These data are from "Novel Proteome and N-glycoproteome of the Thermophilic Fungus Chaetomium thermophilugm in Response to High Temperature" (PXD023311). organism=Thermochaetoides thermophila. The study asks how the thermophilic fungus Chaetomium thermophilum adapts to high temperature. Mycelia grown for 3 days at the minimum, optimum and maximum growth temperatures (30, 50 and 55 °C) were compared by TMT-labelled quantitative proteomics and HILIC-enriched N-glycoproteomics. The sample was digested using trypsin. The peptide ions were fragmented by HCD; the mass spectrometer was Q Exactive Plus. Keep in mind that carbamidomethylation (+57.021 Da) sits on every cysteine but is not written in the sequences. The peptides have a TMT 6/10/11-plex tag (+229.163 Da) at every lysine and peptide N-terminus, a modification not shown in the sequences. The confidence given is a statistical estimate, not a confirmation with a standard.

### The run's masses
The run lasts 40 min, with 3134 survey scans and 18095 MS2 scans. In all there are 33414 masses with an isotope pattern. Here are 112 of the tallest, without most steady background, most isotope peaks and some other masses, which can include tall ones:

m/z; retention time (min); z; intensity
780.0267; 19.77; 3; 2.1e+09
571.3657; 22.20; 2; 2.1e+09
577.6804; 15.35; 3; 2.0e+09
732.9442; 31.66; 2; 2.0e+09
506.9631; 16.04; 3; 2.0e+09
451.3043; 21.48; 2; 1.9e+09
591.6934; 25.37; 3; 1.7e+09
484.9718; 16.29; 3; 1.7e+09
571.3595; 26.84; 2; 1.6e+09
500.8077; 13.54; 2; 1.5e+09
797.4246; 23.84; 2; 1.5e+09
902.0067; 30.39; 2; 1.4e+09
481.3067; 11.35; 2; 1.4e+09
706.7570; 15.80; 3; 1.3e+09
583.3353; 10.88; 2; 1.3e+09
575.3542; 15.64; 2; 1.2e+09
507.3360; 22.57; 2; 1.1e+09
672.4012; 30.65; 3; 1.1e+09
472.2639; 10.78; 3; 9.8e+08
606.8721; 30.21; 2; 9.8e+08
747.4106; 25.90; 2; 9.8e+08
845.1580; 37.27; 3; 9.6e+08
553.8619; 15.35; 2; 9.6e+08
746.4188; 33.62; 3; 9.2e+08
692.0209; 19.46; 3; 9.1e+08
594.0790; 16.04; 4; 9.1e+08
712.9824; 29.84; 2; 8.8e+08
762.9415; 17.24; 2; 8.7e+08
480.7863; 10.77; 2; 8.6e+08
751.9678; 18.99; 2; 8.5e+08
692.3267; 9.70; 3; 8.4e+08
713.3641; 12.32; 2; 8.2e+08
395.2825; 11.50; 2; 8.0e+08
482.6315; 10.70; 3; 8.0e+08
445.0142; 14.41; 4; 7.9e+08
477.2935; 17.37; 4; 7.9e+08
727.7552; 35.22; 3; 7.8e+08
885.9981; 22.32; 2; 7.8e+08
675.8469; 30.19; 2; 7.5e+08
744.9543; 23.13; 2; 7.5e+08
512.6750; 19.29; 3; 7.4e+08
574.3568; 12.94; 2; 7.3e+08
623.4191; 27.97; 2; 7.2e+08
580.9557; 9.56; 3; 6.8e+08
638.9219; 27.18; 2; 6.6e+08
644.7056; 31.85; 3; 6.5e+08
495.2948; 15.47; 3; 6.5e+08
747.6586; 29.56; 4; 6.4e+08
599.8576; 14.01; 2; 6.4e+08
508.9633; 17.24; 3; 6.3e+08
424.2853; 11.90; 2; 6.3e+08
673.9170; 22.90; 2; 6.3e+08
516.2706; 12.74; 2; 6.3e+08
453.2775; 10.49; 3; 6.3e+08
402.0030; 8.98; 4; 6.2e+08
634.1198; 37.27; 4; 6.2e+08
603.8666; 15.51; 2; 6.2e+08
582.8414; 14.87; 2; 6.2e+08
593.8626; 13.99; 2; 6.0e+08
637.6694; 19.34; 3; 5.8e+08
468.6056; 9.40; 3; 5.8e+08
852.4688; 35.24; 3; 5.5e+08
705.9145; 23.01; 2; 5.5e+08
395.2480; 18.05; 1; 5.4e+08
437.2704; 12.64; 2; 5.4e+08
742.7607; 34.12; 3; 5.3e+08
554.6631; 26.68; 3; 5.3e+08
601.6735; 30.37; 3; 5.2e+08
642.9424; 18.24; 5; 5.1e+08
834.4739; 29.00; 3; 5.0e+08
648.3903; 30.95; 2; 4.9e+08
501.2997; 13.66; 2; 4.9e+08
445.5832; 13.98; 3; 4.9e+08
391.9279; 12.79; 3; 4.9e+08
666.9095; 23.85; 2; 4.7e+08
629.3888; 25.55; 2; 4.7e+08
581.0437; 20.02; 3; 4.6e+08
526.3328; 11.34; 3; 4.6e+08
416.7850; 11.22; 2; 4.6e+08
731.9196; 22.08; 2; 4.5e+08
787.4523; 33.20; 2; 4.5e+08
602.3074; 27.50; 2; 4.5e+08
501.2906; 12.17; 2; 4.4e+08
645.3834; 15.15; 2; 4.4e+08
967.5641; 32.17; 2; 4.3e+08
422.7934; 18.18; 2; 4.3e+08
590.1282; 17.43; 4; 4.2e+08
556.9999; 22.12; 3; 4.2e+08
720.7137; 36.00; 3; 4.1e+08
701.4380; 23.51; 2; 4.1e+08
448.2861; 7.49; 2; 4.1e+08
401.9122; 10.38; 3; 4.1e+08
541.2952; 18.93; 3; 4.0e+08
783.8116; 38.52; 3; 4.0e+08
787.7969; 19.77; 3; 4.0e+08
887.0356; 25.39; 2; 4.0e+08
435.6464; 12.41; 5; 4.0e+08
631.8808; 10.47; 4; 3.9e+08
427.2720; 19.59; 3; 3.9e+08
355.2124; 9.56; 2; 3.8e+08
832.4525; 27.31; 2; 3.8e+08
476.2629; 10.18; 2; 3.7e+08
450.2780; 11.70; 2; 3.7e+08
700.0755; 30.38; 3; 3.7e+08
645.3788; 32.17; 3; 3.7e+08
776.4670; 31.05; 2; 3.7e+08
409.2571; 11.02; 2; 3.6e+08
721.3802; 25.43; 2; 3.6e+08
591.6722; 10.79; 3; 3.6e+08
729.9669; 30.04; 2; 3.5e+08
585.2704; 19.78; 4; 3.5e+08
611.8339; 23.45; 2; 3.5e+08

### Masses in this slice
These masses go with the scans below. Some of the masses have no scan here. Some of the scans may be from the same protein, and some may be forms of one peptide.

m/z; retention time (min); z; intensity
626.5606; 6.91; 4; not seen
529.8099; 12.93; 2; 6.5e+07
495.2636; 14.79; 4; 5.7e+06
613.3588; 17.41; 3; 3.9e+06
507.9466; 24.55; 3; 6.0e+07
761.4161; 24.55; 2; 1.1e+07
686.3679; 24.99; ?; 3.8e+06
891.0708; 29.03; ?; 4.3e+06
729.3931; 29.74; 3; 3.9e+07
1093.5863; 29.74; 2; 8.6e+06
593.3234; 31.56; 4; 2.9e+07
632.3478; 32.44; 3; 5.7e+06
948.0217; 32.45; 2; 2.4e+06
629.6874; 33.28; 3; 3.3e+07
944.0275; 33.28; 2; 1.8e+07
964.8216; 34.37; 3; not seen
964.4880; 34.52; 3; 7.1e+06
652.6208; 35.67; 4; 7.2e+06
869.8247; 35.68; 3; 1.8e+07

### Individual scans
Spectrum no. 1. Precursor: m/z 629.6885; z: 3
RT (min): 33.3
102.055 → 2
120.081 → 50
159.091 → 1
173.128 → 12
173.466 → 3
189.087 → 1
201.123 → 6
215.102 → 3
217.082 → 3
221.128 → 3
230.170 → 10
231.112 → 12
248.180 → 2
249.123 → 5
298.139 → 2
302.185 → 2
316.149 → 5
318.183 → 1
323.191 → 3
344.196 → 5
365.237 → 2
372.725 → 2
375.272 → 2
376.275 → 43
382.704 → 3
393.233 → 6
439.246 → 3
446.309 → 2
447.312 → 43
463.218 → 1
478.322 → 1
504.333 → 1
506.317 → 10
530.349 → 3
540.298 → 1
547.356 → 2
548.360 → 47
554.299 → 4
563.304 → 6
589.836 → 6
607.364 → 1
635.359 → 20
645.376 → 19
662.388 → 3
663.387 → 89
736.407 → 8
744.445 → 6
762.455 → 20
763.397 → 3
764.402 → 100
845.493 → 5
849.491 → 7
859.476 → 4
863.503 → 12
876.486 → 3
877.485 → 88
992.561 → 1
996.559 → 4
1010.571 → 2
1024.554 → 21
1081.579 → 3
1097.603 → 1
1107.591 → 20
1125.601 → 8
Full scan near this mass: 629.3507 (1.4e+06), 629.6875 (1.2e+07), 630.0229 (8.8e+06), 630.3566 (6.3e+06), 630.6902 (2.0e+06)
Best candidate: YIEELFTVDTAK
Reliability: high
Lower-ranked matches: none in contention
From: Phosphotransferase (CTHT_0057190, G0SCG9, Chaetomium thermophilum)
Annotated peaks:
102.06: immonium E
120.08: immonium F
173.13: int(TV-CO)
189.09: int(DT-CO)
201.12: int(TV)
215.10: int(VD)
217.08: int(DT)
221.13: int(FT-CO)
230.17: whole tag
231.11: int(FT-H2O)
249.12: int(FT)
298.14: int(TVD-H2O)
316.15: int(TVD)
323.19: y4-H2O++
365.24: a1
372.73: y5-H2O++
376.28: y1
393.23: b1
447.31: y2
463.22: int(FTVD)
478.32: a2
506.32: b2
530.35: y3-H2O
548.36: y3
607.36: a3
635.36: b3
645.38: y4-H2O
663.39: y4
736.41: a4
744.45: y5-H2O
762.46: y5
764.40: b4
845.49: y6-H2O
849.49: a5
859.48: b5-H2O
863.50: y6
877.49: b5
992.56: y7-H2O
996.56: a6
1010.57: y7
1024.55: b6
1097.60: a7
1107.59: b7-H2O
1125.60: b7

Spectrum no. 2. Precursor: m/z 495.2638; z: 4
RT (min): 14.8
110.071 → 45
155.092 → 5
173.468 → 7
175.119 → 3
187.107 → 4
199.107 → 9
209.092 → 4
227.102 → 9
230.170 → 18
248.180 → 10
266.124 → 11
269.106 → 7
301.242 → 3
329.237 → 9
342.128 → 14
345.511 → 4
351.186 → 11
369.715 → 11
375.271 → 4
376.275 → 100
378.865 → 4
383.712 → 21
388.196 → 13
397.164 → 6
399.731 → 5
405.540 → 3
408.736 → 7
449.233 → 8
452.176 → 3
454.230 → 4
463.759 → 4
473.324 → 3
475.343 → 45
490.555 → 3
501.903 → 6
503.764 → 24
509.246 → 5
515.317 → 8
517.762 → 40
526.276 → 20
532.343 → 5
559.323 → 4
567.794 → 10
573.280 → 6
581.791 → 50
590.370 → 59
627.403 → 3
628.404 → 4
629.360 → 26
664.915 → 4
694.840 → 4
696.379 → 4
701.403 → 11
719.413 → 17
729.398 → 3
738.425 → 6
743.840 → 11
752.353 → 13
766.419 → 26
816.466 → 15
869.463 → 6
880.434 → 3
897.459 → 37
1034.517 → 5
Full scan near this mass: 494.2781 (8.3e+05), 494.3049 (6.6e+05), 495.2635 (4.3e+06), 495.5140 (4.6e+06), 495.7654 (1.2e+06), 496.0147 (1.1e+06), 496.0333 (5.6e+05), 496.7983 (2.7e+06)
Best candidate: VWNHMHQPEDVK
Reliability: high
Lower-ranked matches: none in contention
From: NADP-dependent oxidoreductase domain-containing protein (CTHT_0031880, G0S4W2, Chaetomium thermophilum)
Annotated peaks:
110.07: immonium H
199.11: int(PE-CO)
209.09: int(PE-H2O)
227.10: int(PE)
230.17: whole tag
266.12: int(HQ)
269.11: int(HM)
301.24: a1
329.24: b1
342.13: int(PED)
345.51: b6+++
376.28: y1
383.71: b4++
388.20: b7+++
397.16: int(MHQ)
399.73: y5-H2O++
408.74: y5++
449.23: b5++
463.76: y6-H2O++
475.34: y2
501.90: b10+++
509.25: b6-NH3++
515.32: b2
517.76: b6++
573.28: b7-NH3++
581.79: b7++
590.37: y3
629.36: b3
694.84: b9++
701.40: y4-H2O
719.41: y4
738.43: a4
743.84: b10-NH3++
752.35: b10++
766.42: b4
816.47: y5
869.46: a5
880.43: b5-NH3
897.46: b5
1034.52: b6

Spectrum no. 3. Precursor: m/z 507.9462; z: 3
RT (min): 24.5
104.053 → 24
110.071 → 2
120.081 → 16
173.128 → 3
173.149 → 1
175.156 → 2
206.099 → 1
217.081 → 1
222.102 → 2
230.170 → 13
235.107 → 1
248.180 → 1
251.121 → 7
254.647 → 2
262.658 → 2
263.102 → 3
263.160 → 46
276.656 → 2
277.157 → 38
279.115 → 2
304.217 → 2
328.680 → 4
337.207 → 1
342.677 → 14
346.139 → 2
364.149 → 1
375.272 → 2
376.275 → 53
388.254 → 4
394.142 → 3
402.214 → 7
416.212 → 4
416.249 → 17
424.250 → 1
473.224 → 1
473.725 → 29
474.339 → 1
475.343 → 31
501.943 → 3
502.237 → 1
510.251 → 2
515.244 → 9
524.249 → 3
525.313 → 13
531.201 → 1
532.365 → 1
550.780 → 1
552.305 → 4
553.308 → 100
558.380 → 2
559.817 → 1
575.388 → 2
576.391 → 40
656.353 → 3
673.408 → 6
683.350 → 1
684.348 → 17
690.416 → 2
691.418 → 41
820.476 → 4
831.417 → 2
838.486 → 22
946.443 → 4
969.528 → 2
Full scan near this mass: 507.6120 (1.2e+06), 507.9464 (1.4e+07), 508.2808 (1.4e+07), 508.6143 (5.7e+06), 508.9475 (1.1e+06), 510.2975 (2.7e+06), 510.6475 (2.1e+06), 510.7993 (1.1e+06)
Best candidate: WHMFDTVK
Reliability: high
Lower-ranked matches: none in contention
From: Succinate dehydrogenase [ubiquinone] flavoprotein subunit, mitochondrial (CTHT_0057970, G0SCP6, Chaetomium thermophilum)
Annotated peaks:
104.05: immonium M
110.07: immonium H
120.08: immonium F
217.08: int(DT)
230.17: whole tag
235.11: int(FD-CO)
251.12: int(MF-CO)
263.10: int(FD)
277.16: b2++
279.12: int(MF)
337.21: y4-H2O++
342.68: b3++
346.14: int(FDT-H2O)
364.15: int(FDT)
376.28: y1
388.25: a1
394.14: int(MFD)
416.21: b4++
416.25: b1
473.73: b5++
475.34: y2
501.94: precursor-H2O+++
515.24: b6-H2O++
524.25: b6++
525.31: a2
531.20: int(HMFD)
553.31: b2
558.38: y3-H2O
576.39: y3
656.35: a3
673.41: y4-H2O
684.35: b3
691.42: y4
820.48: y5-H2O
831.42: b4
838.49: y5
946.44: b5
969.53: y6

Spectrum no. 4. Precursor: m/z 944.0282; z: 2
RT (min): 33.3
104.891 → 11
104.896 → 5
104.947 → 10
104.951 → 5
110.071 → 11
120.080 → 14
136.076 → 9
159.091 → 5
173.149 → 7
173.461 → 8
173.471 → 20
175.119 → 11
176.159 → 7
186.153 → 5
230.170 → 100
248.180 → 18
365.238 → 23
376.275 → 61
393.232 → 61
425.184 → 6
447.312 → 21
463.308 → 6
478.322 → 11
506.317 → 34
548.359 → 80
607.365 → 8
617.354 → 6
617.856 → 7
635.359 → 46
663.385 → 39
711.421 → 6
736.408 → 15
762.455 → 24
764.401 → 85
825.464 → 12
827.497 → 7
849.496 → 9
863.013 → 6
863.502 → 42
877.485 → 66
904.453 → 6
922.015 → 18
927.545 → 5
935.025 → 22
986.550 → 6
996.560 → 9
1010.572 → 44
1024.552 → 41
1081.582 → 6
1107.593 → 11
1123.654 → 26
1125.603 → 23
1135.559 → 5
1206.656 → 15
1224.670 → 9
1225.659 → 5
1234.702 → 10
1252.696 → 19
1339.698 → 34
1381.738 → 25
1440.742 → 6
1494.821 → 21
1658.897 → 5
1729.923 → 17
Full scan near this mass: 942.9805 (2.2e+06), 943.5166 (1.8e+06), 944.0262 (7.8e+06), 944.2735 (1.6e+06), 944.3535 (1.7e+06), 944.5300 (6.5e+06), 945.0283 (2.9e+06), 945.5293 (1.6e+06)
Same neutral mass as scan 1, in a different charge state and at about the same time. The peaks in common include scan 1's b7, y1, y2, y3, y4, y5, y6 and y7.
Best candidate: YIEELFTVDTAK
Reliability: high
Lower-ranked matches: none in contention
From: Phosphotransferase (CTHT_0057190, G0SCG9, Chaetomium thermophilum)
Annotated peaks:
120.08: immonium F
136.08: immonium Y
230.17: whole tag
365.24: a1
376.28: y1
393.23: b1
447.31: y2
478.32: a2
506.32: b2
548.36: y3
607.37: a3
617.35: b3-H2O
635.36: b3
663.39: y4
736.41: a4
762.46: y5
764.40: b4
849.50: a5
863.50: y6
877.49: b5
935.03: precursor-H2O++
996.56: a6
1010.57: y7
1024.55: b6
1107.59: b7-H2O
1123.65: y8
1125.60: b7
1206.66: b8-H2O
1224.67: b8
1252.70: y9
1339.70: b9
1381.74: y10
1440.74: b10
1494.82: y11

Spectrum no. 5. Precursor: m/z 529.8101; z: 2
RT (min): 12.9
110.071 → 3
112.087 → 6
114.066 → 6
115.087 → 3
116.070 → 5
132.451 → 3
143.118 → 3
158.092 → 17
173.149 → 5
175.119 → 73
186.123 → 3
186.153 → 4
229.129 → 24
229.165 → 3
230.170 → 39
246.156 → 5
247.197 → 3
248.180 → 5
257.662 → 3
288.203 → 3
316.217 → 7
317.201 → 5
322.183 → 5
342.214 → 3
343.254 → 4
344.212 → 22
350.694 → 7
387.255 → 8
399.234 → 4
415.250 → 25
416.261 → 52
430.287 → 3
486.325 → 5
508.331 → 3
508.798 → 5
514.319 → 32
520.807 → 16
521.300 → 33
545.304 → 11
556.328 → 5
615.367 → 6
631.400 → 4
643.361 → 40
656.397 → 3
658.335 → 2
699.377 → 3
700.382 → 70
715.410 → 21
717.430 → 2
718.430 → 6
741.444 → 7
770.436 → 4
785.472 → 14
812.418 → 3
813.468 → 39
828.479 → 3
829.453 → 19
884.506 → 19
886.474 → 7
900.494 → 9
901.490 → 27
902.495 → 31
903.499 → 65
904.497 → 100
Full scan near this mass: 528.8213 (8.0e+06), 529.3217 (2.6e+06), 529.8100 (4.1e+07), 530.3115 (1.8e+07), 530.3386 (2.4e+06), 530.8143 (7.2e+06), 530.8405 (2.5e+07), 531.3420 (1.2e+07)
Best candidate: NAVEGLAR
Reliability: high
Lower-ranked matches: none in contention
From: Isopenicillin N synthase-like Fe(2+) 2OG dioxygenase domain-containing protein (CTHT_0021570, G0S3K4, Chaetomium thermophilum)
Annotated peaks:
112.09: immonium R-NH3
158.09: y1-NH3
175.12: y1
229.13: y2-NH3
230.17: whole tag
246.16: y2
316.22: a1
342.21: y3-NH3
344.21: b1
387.26: a2
399.23: y4-NH3
415.25: b2
416.26: y4
486.33: a3
514.32: b3
520.81: precursor-H2O++
521.30: precursor-NH3++
545.30: y5
615.37: a4
643.36: b4
700.38: b5
715.41: y7
785.47: a6
813.47: b6
884.51: b7

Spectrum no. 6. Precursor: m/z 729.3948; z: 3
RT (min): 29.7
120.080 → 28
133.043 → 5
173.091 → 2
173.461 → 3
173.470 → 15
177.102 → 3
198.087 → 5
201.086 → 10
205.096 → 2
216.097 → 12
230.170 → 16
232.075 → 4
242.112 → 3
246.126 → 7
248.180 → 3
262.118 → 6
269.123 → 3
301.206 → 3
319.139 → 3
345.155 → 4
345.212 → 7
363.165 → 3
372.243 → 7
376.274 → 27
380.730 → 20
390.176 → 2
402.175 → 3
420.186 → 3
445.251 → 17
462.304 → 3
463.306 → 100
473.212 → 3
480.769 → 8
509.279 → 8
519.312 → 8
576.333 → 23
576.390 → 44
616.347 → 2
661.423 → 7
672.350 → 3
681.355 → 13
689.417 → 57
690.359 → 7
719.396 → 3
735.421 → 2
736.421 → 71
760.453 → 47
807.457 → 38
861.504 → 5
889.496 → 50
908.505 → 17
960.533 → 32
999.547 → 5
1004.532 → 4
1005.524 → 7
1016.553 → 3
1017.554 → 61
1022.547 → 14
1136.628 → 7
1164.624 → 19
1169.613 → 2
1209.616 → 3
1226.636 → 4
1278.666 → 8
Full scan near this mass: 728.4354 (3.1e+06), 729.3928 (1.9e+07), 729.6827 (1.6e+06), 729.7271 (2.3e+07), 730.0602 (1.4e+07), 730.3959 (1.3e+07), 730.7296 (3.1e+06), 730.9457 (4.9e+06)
Best candidate: AAFGLAEAGFNTACISK
Reliability: high
Lower-ranked matches: none in contention
From: Succinate dehydrogenase [ubiquinone] flavoprotein subunit, mitochondrial (CTHT_0057970, G0SCP6, Chaetomium thermophilum)
Annotated peaks:
120.08: immonium F
133.04: immonium C(cam)
173.09: int(TA)
177.10: int(FG-CO)
198.09: int(NT-H2O)
201.09: int(AE)
205.10: int(FG)
216.10: int(NT)
230.17: whole tag
232.08: int(AC)
262.12: int(FN)
301.21: b1
319.14: int(GFN)
345.16: int(ACI)
363.17: int(FNT)
372.24: b2
376.27: y1
390.18: int(AGFN)
420.19: int(GFNT)
463.31: y2
519.31: b3
576.33: b4
576.39: y3
661.42: a5
689.42: b5
719.40: y4-NH3
736.42: y4
760.45: b6
807.46: y5
861.50: a7
889.50: b7
908.51: y6
960.53: b8
999.55: b9-H2O
1004.53: y7-H2O
1005.52: y7-NH3
1017.55: b9
1022.55: y7
1136.63: a10
1164.62: b10
1169.61: y8
1209.62: y9-NH3
1226.64: y9
1278.67: b11

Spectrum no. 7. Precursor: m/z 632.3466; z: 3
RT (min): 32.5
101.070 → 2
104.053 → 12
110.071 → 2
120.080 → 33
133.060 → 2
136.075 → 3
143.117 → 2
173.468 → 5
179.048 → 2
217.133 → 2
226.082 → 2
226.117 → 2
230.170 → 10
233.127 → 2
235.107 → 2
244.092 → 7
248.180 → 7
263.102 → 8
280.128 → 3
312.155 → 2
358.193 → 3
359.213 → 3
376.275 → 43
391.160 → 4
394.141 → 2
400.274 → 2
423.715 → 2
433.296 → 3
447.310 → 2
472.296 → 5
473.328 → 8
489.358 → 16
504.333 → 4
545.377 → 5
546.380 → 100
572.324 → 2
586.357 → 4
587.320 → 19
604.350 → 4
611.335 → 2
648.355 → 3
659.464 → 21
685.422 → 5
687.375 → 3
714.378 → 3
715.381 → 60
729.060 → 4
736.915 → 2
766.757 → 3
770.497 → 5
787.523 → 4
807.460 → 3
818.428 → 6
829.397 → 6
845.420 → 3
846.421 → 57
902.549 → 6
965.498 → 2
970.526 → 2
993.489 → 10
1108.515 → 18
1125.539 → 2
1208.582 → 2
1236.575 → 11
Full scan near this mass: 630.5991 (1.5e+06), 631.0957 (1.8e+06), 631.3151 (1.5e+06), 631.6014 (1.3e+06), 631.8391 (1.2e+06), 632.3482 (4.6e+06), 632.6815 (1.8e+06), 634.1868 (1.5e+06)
Best candidate: EIDQMFN[Deamidated]QIGIK
Reliability: high
Lower-ranked matches: none in contention
From: Succinate dehydrogenase [ubiquinone] flavoprotein subunit, mitochondrial (CTHT_0057970, G0SCP6, Chaetomium thermophilum)
Annotated peaks:
101.07: immonium Q
104.05: immonium M
120.08: immonium F
230.17: whole tag
235.11: int(FN[Deamidated]-CO)
244.09: int(DQ)
263.10: int(FN[Deamidated])
359.21: b1
376.28: y1
391.16: int(FN[Deamidated]Q)
394.14: int(MFN[Deamidated])
472.30: b2
489.36: y2
546.38: y3
587.32: b3
659.46: y4
715.38: b4
770.50: y5-NH3
787.52: y5
818.43: a5
829.40: b5-NH3
846.42: b5
902.55: y6
965.50: a6
993.49: b6
1108.52: b7
1208.58: a8
1236.58: b8

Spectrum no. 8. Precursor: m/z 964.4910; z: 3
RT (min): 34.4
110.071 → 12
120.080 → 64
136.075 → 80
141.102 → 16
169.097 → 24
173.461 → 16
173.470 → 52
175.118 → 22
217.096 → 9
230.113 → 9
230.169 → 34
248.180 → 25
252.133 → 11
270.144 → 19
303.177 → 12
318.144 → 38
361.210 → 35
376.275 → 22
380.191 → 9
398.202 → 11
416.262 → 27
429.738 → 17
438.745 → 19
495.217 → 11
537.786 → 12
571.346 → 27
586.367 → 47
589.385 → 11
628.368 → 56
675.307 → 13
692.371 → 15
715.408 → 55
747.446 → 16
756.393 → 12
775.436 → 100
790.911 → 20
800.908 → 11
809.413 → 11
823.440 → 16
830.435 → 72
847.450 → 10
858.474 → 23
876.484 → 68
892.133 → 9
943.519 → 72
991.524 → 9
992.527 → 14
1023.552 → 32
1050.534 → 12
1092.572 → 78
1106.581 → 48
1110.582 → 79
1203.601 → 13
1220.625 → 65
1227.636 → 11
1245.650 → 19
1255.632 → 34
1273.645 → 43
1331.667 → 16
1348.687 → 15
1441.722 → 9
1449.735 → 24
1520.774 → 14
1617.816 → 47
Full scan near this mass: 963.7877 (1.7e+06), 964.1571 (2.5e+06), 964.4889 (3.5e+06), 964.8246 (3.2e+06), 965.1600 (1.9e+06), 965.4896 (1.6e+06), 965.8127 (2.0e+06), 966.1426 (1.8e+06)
Best candidate: MPLGFTFSYPATQNYIDEGILQR with an M+1 precursor
Reliability: high
Lower-ranked matches: none in contention
From: Phosphotransferase (CTHT_0057190, G0SCG9, Chaetomium thermophilum)
Annotated peaks:
120.08: immonium F
136.08: immonium Y
141.10: int(PA-CO)
169.10: int(PA)
175.12: y1
230.11: int(TQ)
230.17: whole tag
252.13: int(PAT-H2O)
270.14: int(PAT)
303.18: y2
361.21: b1
398.20: int(PATQ)
416.26: y3
571.35: b3
586.37: y5
628.37: b4
675.31: int(PATQNY)
715.41: y6
747.45: a5
775.44: b5
809.41: y14++
830.44: y7
858.47: b6-H2O
876.48: b6
943.52: y8
1023.55: b7
1092.57: b8-H2O
1106.58: y9
1110.58: b8
1203.60: y10-NH3
1220.63: y10
1245.65: a9
1255.63: b9-H2O
1273.65: b9
1331.67: y11-NH3
1348.69: y11
1449.74: y12
1520.77: y13
1617.82: y14

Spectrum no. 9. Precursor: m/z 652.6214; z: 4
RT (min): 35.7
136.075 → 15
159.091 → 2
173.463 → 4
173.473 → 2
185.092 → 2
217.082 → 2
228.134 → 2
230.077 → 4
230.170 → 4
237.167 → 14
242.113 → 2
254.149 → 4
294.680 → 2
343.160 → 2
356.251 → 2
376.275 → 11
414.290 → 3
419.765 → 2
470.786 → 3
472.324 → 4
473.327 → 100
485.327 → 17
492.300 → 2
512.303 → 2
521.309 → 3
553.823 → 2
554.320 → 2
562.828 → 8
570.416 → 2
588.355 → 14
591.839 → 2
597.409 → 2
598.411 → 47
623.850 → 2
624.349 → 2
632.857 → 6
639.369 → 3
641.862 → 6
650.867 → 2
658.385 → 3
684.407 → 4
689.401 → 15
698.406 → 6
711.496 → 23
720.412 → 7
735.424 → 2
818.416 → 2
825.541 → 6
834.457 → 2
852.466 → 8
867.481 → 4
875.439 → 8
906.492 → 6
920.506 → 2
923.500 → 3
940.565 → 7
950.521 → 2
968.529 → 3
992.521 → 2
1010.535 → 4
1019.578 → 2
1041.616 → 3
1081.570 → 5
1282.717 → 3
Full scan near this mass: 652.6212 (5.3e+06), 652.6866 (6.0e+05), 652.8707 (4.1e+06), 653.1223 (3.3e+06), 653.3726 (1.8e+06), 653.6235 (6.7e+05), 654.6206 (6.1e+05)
Best candidate: LAALINDTTGTLIASAYTDPK
Reliability: high
Lower-ranked matches: none in contention
From: Phosphotransferase (CTHT_0057190, G0SCG9, Chaetomium thermophilum)
Annotated peaks:
136.08: immonium Y
217.08: int(DT)
228.13: int(IN)
230.08: int(ND)
230.17: whole tag
237.17: y2++
294.68: y3++
343.16: int(IND)
376.28: y1
414.29: b2
473.33: y2
485.33: b3
570.42: a4
588.36: y3
598.41: b4
689.40: y4
711.50: b5
825.54: b6
834.46: y14++
852.47: y5
923.50: y6
940.57: b7
992.52: y7-H2O
1010.54: y7
1041.62: b8
1081.57: y8
1282.72: b11-H2O
Likely also present: YVFLDTLGCGLEALR [z=3] - b2 492.30, b3 639.37, y6 658.39, y7 818.42, b5 867.48, y8 875.44, b6 968.53

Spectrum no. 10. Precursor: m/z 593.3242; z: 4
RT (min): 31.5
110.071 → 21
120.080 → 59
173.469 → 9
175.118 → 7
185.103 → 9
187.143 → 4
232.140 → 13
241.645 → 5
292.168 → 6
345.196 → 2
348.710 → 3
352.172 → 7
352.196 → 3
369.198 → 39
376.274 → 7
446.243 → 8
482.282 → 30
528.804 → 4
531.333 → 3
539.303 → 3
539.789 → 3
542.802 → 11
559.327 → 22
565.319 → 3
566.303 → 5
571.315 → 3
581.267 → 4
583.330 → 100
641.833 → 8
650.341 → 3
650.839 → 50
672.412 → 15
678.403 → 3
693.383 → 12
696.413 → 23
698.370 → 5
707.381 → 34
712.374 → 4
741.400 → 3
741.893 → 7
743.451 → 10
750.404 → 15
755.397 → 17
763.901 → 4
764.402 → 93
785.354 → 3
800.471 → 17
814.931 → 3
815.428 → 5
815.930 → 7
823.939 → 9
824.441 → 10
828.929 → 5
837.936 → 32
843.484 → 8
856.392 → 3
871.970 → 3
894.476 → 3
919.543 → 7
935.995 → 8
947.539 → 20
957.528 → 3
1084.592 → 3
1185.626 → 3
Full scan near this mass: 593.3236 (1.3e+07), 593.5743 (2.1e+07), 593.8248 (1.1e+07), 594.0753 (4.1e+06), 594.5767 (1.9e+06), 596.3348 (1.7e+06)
Best candidate: DTILAGFHTDLNFLTIHGR
Reliability: high
Lower-ranked matches: none in contention
From: Isopenicillin N synthase-like Fe(2+) 2OG dioxygenase domain-containing protein (CTHT_0021570, G0S3K4, Chaetomium thermophilum)
Annotated peaks:
110.07: immonium H
120.08: immonium F
175.12: y1
185.10: y3++
232.14: y2
241.65: y4++
292.17: y5++
345.20: b1
348.71: y6++
352.17: y3-NH3
352.20: int(TIH)
369.20: y3
446.24: b2
482.28: y4
531.33: a3
542.80: b8++
559.33: b3
565.32: y5-H2O
566.30: y5-NH3
583.33: y5
641.83: b10-H2O++
650.84: b10++
672.41: b4
678.40: y6-H2O
696.41: y6
698.37: b11-H2O++
707.38: b11++
712.37: y12++
743.45: b5
755.40: b12-H2O++
764.40: b12++
800.47: b6
828.93: b13-H2O++
837.94: b13++
843.48: y7
894.48: b14++
919.54: a7
936.00: b15-H2O++
947.54: b7
957.53: y8
1084.59: b8

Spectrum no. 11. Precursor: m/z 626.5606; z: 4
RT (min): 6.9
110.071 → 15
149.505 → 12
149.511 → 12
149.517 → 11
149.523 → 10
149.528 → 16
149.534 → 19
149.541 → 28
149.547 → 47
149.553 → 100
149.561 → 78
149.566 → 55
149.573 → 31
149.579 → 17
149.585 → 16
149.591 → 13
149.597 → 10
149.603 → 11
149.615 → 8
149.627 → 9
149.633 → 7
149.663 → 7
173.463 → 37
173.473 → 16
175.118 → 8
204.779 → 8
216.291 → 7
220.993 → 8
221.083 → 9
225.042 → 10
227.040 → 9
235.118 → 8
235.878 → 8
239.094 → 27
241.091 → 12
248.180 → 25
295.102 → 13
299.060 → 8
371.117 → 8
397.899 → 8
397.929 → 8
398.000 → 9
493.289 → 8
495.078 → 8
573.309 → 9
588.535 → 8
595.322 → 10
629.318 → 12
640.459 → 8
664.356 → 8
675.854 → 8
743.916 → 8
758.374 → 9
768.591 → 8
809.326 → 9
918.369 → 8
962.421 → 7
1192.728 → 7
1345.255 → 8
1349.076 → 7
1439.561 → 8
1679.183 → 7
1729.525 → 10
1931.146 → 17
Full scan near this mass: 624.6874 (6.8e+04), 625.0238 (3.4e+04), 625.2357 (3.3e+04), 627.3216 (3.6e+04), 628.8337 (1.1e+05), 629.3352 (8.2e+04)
Best candidate: unidentified

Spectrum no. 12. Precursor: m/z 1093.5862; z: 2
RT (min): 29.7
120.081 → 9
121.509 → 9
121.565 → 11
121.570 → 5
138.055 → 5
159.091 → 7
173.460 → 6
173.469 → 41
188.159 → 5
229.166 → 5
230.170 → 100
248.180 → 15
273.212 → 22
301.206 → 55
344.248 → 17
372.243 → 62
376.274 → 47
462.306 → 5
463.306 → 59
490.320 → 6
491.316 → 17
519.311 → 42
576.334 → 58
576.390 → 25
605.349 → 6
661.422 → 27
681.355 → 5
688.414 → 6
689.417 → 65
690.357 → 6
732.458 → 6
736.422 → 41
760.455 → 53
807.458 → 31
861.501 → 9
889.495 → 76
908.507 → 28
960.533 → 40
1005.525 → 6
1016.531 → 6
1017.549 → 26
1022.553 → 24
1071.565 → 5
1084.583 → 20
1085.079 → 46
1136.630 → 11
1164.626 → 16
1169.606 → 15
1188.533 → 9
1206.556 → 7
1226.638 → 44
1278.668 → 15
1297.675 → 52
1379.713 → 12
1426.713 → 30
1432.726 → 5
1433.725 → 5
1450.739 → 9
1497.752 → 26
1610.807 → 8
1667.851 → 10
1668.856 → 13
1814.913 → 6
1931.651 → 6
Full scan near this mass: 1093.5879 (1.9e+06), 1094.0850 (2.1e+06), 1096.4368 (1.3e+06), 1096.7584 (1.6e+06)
Same neutral mass as scan 6, at another charge and at about the same time. Shared peaks include that scan's y2, y3, y4, y5, y6, y7, y8 and y9.
Best candidate: AAFGLAEAGFNTACISK
Reliability: high
Lower-ranked matches: none in contention
From: Succinate dehydrogenase [ubiquinone] flavoprotein subunit, mitochondrial (CTHT_0057970, G0SCP6, Chaetomium thermophilum)
Annotated peaks:
120.08: immonium F
230.17: whole tag
273.21: a1
301.21: b1
344.25: a2
372.24: b2
376.27: y1
463.31: y2
491.32: a3
519.31: b3
576.33: b4
576.39: y3
661.42: a5
689.42: b5
732.46: a6
736.42: y4
760.46: b6
807.46: y5
861.50: a7
889.50: b7
908.51: y6
960.53: b8
1005.53: y7-NH3
1017.55: b9
1022.55: y7
1084.58: precursor-H2O++
1085.08: precursor-NH3++
1136.63: a10
1164.63: b10
1169.61: y8
1226.64: y9
1278.67: b11
1297.68: y10
1379.71: b12
1426.71: y11
1432.73: b13-H2O
1433.73: b13-NH3
1450.74: b13
1497.75: y12
1667.85: y14
1668.86: y14 isotope
1814.91: y15

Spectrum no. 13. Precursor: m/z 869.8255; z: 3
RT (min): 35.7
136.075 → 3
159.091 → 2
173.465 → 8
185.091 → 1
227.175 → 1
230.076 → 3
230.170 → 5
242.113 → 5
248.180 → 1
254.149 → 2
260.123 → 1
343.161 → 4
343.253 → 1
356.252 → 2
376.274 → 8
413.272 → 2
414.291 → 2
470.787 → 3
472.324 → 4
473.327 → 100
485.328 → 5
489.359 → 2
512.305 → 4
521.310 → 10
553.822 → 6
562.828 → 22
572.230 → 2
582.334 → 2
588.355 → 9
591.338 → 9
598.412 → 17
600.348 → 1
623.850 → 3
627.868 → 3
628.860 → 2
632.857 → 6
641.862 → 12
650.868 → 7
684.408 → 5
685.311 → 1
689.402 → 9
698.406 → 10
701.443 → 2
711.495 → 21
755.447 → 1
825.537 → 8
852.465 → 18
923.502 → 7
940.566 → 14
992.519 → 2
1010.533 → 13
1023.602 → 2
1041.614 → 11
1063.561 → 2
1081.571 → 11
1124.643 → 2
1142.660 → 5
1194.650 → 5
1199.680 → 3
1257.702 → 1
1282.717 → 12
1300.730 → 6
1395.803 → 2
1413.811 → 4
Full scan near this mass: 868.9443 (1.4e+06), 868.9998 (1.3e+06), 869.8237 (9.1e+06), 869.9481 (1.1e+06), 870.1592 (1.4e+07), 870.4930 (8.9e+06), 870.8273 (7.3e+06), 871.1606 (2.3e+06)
The same neutral mass as scan 9, at another charge and at about the same time. The peaks in common include scan 9's y1, y2, y3, y4, y5, y6, y7 and y8.
Best candidate: LAALINDTTGTLIASAYTDPK
Reliability: high
Lower-ranked matches: none in contention
From: Phosphotransferase (CTHT_0057190, G0SCG9, Chaetomium thermophilum)
Annotated peaks:
136.08: immonium Y
227.18: int(LI)
230.08: int(ND)
230.17: whole tag
242.11: int(TTG-H2O)
260.12: int(TTG)
343.16: int(IND)
343.25: b1
376.27: y1
414.29: b2
473.33: y2
485.33: b3
588.36: y3
598.41: b4
689.40: y4
711.50: b5
825.54: b6
852.47: y5
923.50: y6
940.57: b7
992.52: y7-H2O
1010.53: y7
1023.60: b8-H2O
1041.61: b8
1063.56: y8-H2O
1081.57: y8
1124.64: b9-H2O
1142.66: b9
1194.65: y9
1199.68: b10
1282.72: b11-H2O
1300.73: b11
1395.80: b12-H2O
1413.81: b12

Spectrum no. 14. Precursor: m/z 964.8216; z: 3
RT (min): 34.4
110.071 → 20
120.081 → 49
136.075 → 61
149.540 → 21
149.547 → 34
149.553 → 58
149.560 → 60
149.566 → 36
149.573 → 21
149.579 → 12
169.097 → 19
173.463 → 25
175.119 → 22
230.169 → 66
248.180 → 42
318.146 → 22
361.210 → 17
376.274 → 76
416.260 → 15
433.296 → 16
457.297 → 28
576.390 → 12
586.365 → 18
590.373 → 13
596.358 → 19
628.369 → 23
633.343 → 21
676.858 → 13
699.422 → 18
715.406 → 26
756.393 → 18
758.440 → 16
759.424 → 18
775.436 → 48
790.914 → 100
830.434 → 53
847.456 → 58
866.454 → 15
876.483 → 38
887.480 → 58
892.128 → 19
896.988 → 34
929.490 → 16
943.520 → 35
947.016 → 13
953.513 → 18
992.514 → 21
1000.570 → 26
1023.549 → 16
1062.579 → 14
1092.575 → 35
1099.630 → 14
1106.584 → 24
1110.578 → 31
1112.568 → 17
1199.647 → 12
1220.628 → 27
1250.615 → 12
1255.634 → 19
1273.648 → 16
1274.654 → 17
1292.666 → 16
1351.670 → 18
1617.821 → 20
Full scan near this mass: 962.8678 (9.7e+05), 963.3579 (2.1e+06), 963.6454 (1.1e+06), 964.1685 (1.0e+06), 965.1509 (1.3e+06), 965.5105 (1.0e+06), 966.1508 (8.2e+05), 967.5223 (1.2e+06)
Best candidate: MPLGFTFSYPATQNYIDEGILQR with an M+2 precursor
Reliability: fairly high
Lower-ranked matches: MPLGFTFSYPATQ[Deamidated]NYIDEGILQR with an M+1 precursor, very low
Deamidation and a 13C precursor both add about 1 Da.
From: Phosphotransferase (CTHT_0057190, G0SCG9, Chaetomium thermophilum)
Annotated peaks under the best match:
120.08: immonium F
136.08: immonium Y
175.12: y1
230.17: whole tag
361.21: b1
416.26: y3
586.37: y5
628.37: b4
715.41: y6
775.44: b5
830.43: y7
876.48: b6
943.52: y8
1023.55: b7
1092.58: b8-H2O
1106.58: y9
1110.58: b8
1220.63: y10
1255.63: b9-H2O
1273.65: b9
1274.65: b9 isotope
1617.82: y14

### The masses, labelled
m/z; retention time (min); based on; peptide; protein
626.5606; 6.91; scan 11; unknown; -
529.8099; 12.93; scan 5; NAVEGLAR; Isopenicillin N synthase-like Fe(2+) 2OG dioxygenase domain-containing protein (G0S3K4)
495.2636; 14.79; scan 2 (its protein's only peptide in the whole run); VWNHMHQPEDVK; NADP-dependent oxidoreductase domain-containing protein (G0S4W2) (rests on one peptide)
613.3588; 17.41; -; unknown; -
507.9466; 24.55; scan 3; WHMFDTVK; Succinate dehydrogenase [ubiquinone] flavoprotein subunit, mitochondrial (G0SCP6)
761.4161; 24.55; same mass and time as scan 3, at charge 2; WHMFDTVK; Succinate dehydrogenase [ubiquinone] flavoprotein subunit, mitochondrial (G0SCP6)
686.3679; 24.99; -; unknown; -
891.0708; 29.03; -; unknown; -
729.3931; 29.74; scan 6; AAFGLAEAGFNTACISK; Succinate dehydrogenase [ubiquinone] flavoprotein subunit, mitochondrial (G0SCP6)
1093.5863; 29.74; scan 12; AAFGLAEAGFNTACISK; Succinate dehydrogenase [ubiquinone] flavoprotein subunit, mitochondrial (G0SCP6)
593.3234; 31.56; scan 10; DTILAGFHTDLNFLTIHGR; Isopenicillin N synthase-like Fe(2+) 2OG dioxygenase domain-containing protein (G0S3K4)
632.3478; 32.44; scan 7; EIDQMFN[Deamidated]QIGIK; Succinate dehydrogenase [ubiquinone] flavoprotein subunit, mitochondrial (G0SCP6)
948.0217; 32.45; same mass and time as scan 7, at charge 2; EIDQMFN[Deamidated]QIGIK; Succinate dehydrogenase [ubiquinone] flavoprotein subunit, mitochondrial (G0SCP6)
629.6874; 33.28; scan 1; YIEELFTVDTAK; Phosphotransferase (G0SCG9)
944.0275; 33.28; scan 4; YIEELFTVDTAK; Phosphotransferase (G0SCG9)
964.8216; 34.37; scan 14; MPLGFTFSYPATQNYIDEGILQR with an M+2 precursor; Phosphotransferase (G0SCG9)
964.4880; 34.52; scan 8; MPLGFTFSYPATQNYIDEGILQR with an M+1 precursor; Phosphotransferase (G0SCG9)
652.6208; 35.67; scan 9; LAALINDTTGTLIASAYTDPK; Phosphotransferase (G0SCG9)
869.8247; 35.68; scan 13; LAALINDTTGTLIASAYTDPK; Phosphotransferase (G0SCG9)

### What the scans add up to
- Scans 1, 4, 8, 9, 13 and 14: 3 peptides of Phosphotransferase (CTHT_0057190, G0SCG9, Chaetomium thermophilum). These scans cover residues 31-42, 154-176 and 208-228 of its 494 residues.
- Scans 3, 6, 7 and 12: 3 peptides of Succinate dehydrogenase [ubiquinone] flavoprotein subunit, mitochondrial (CTHT_0057970, G0SCP6, Chaetomium thermophilum). These scans cover residues 77-93, 122-129 and 543-554 of its 649 residues.
- Scans 5 and 10: 2 peptides of Isopenicillin N synthase-like Fe(2+) 2OG dioxygenase domain-containing protein (CTHT_0021570, G0S3K4, Chaetomium thermophilum). These scans cover residues 177-184 and 222-240 of its 441 residues.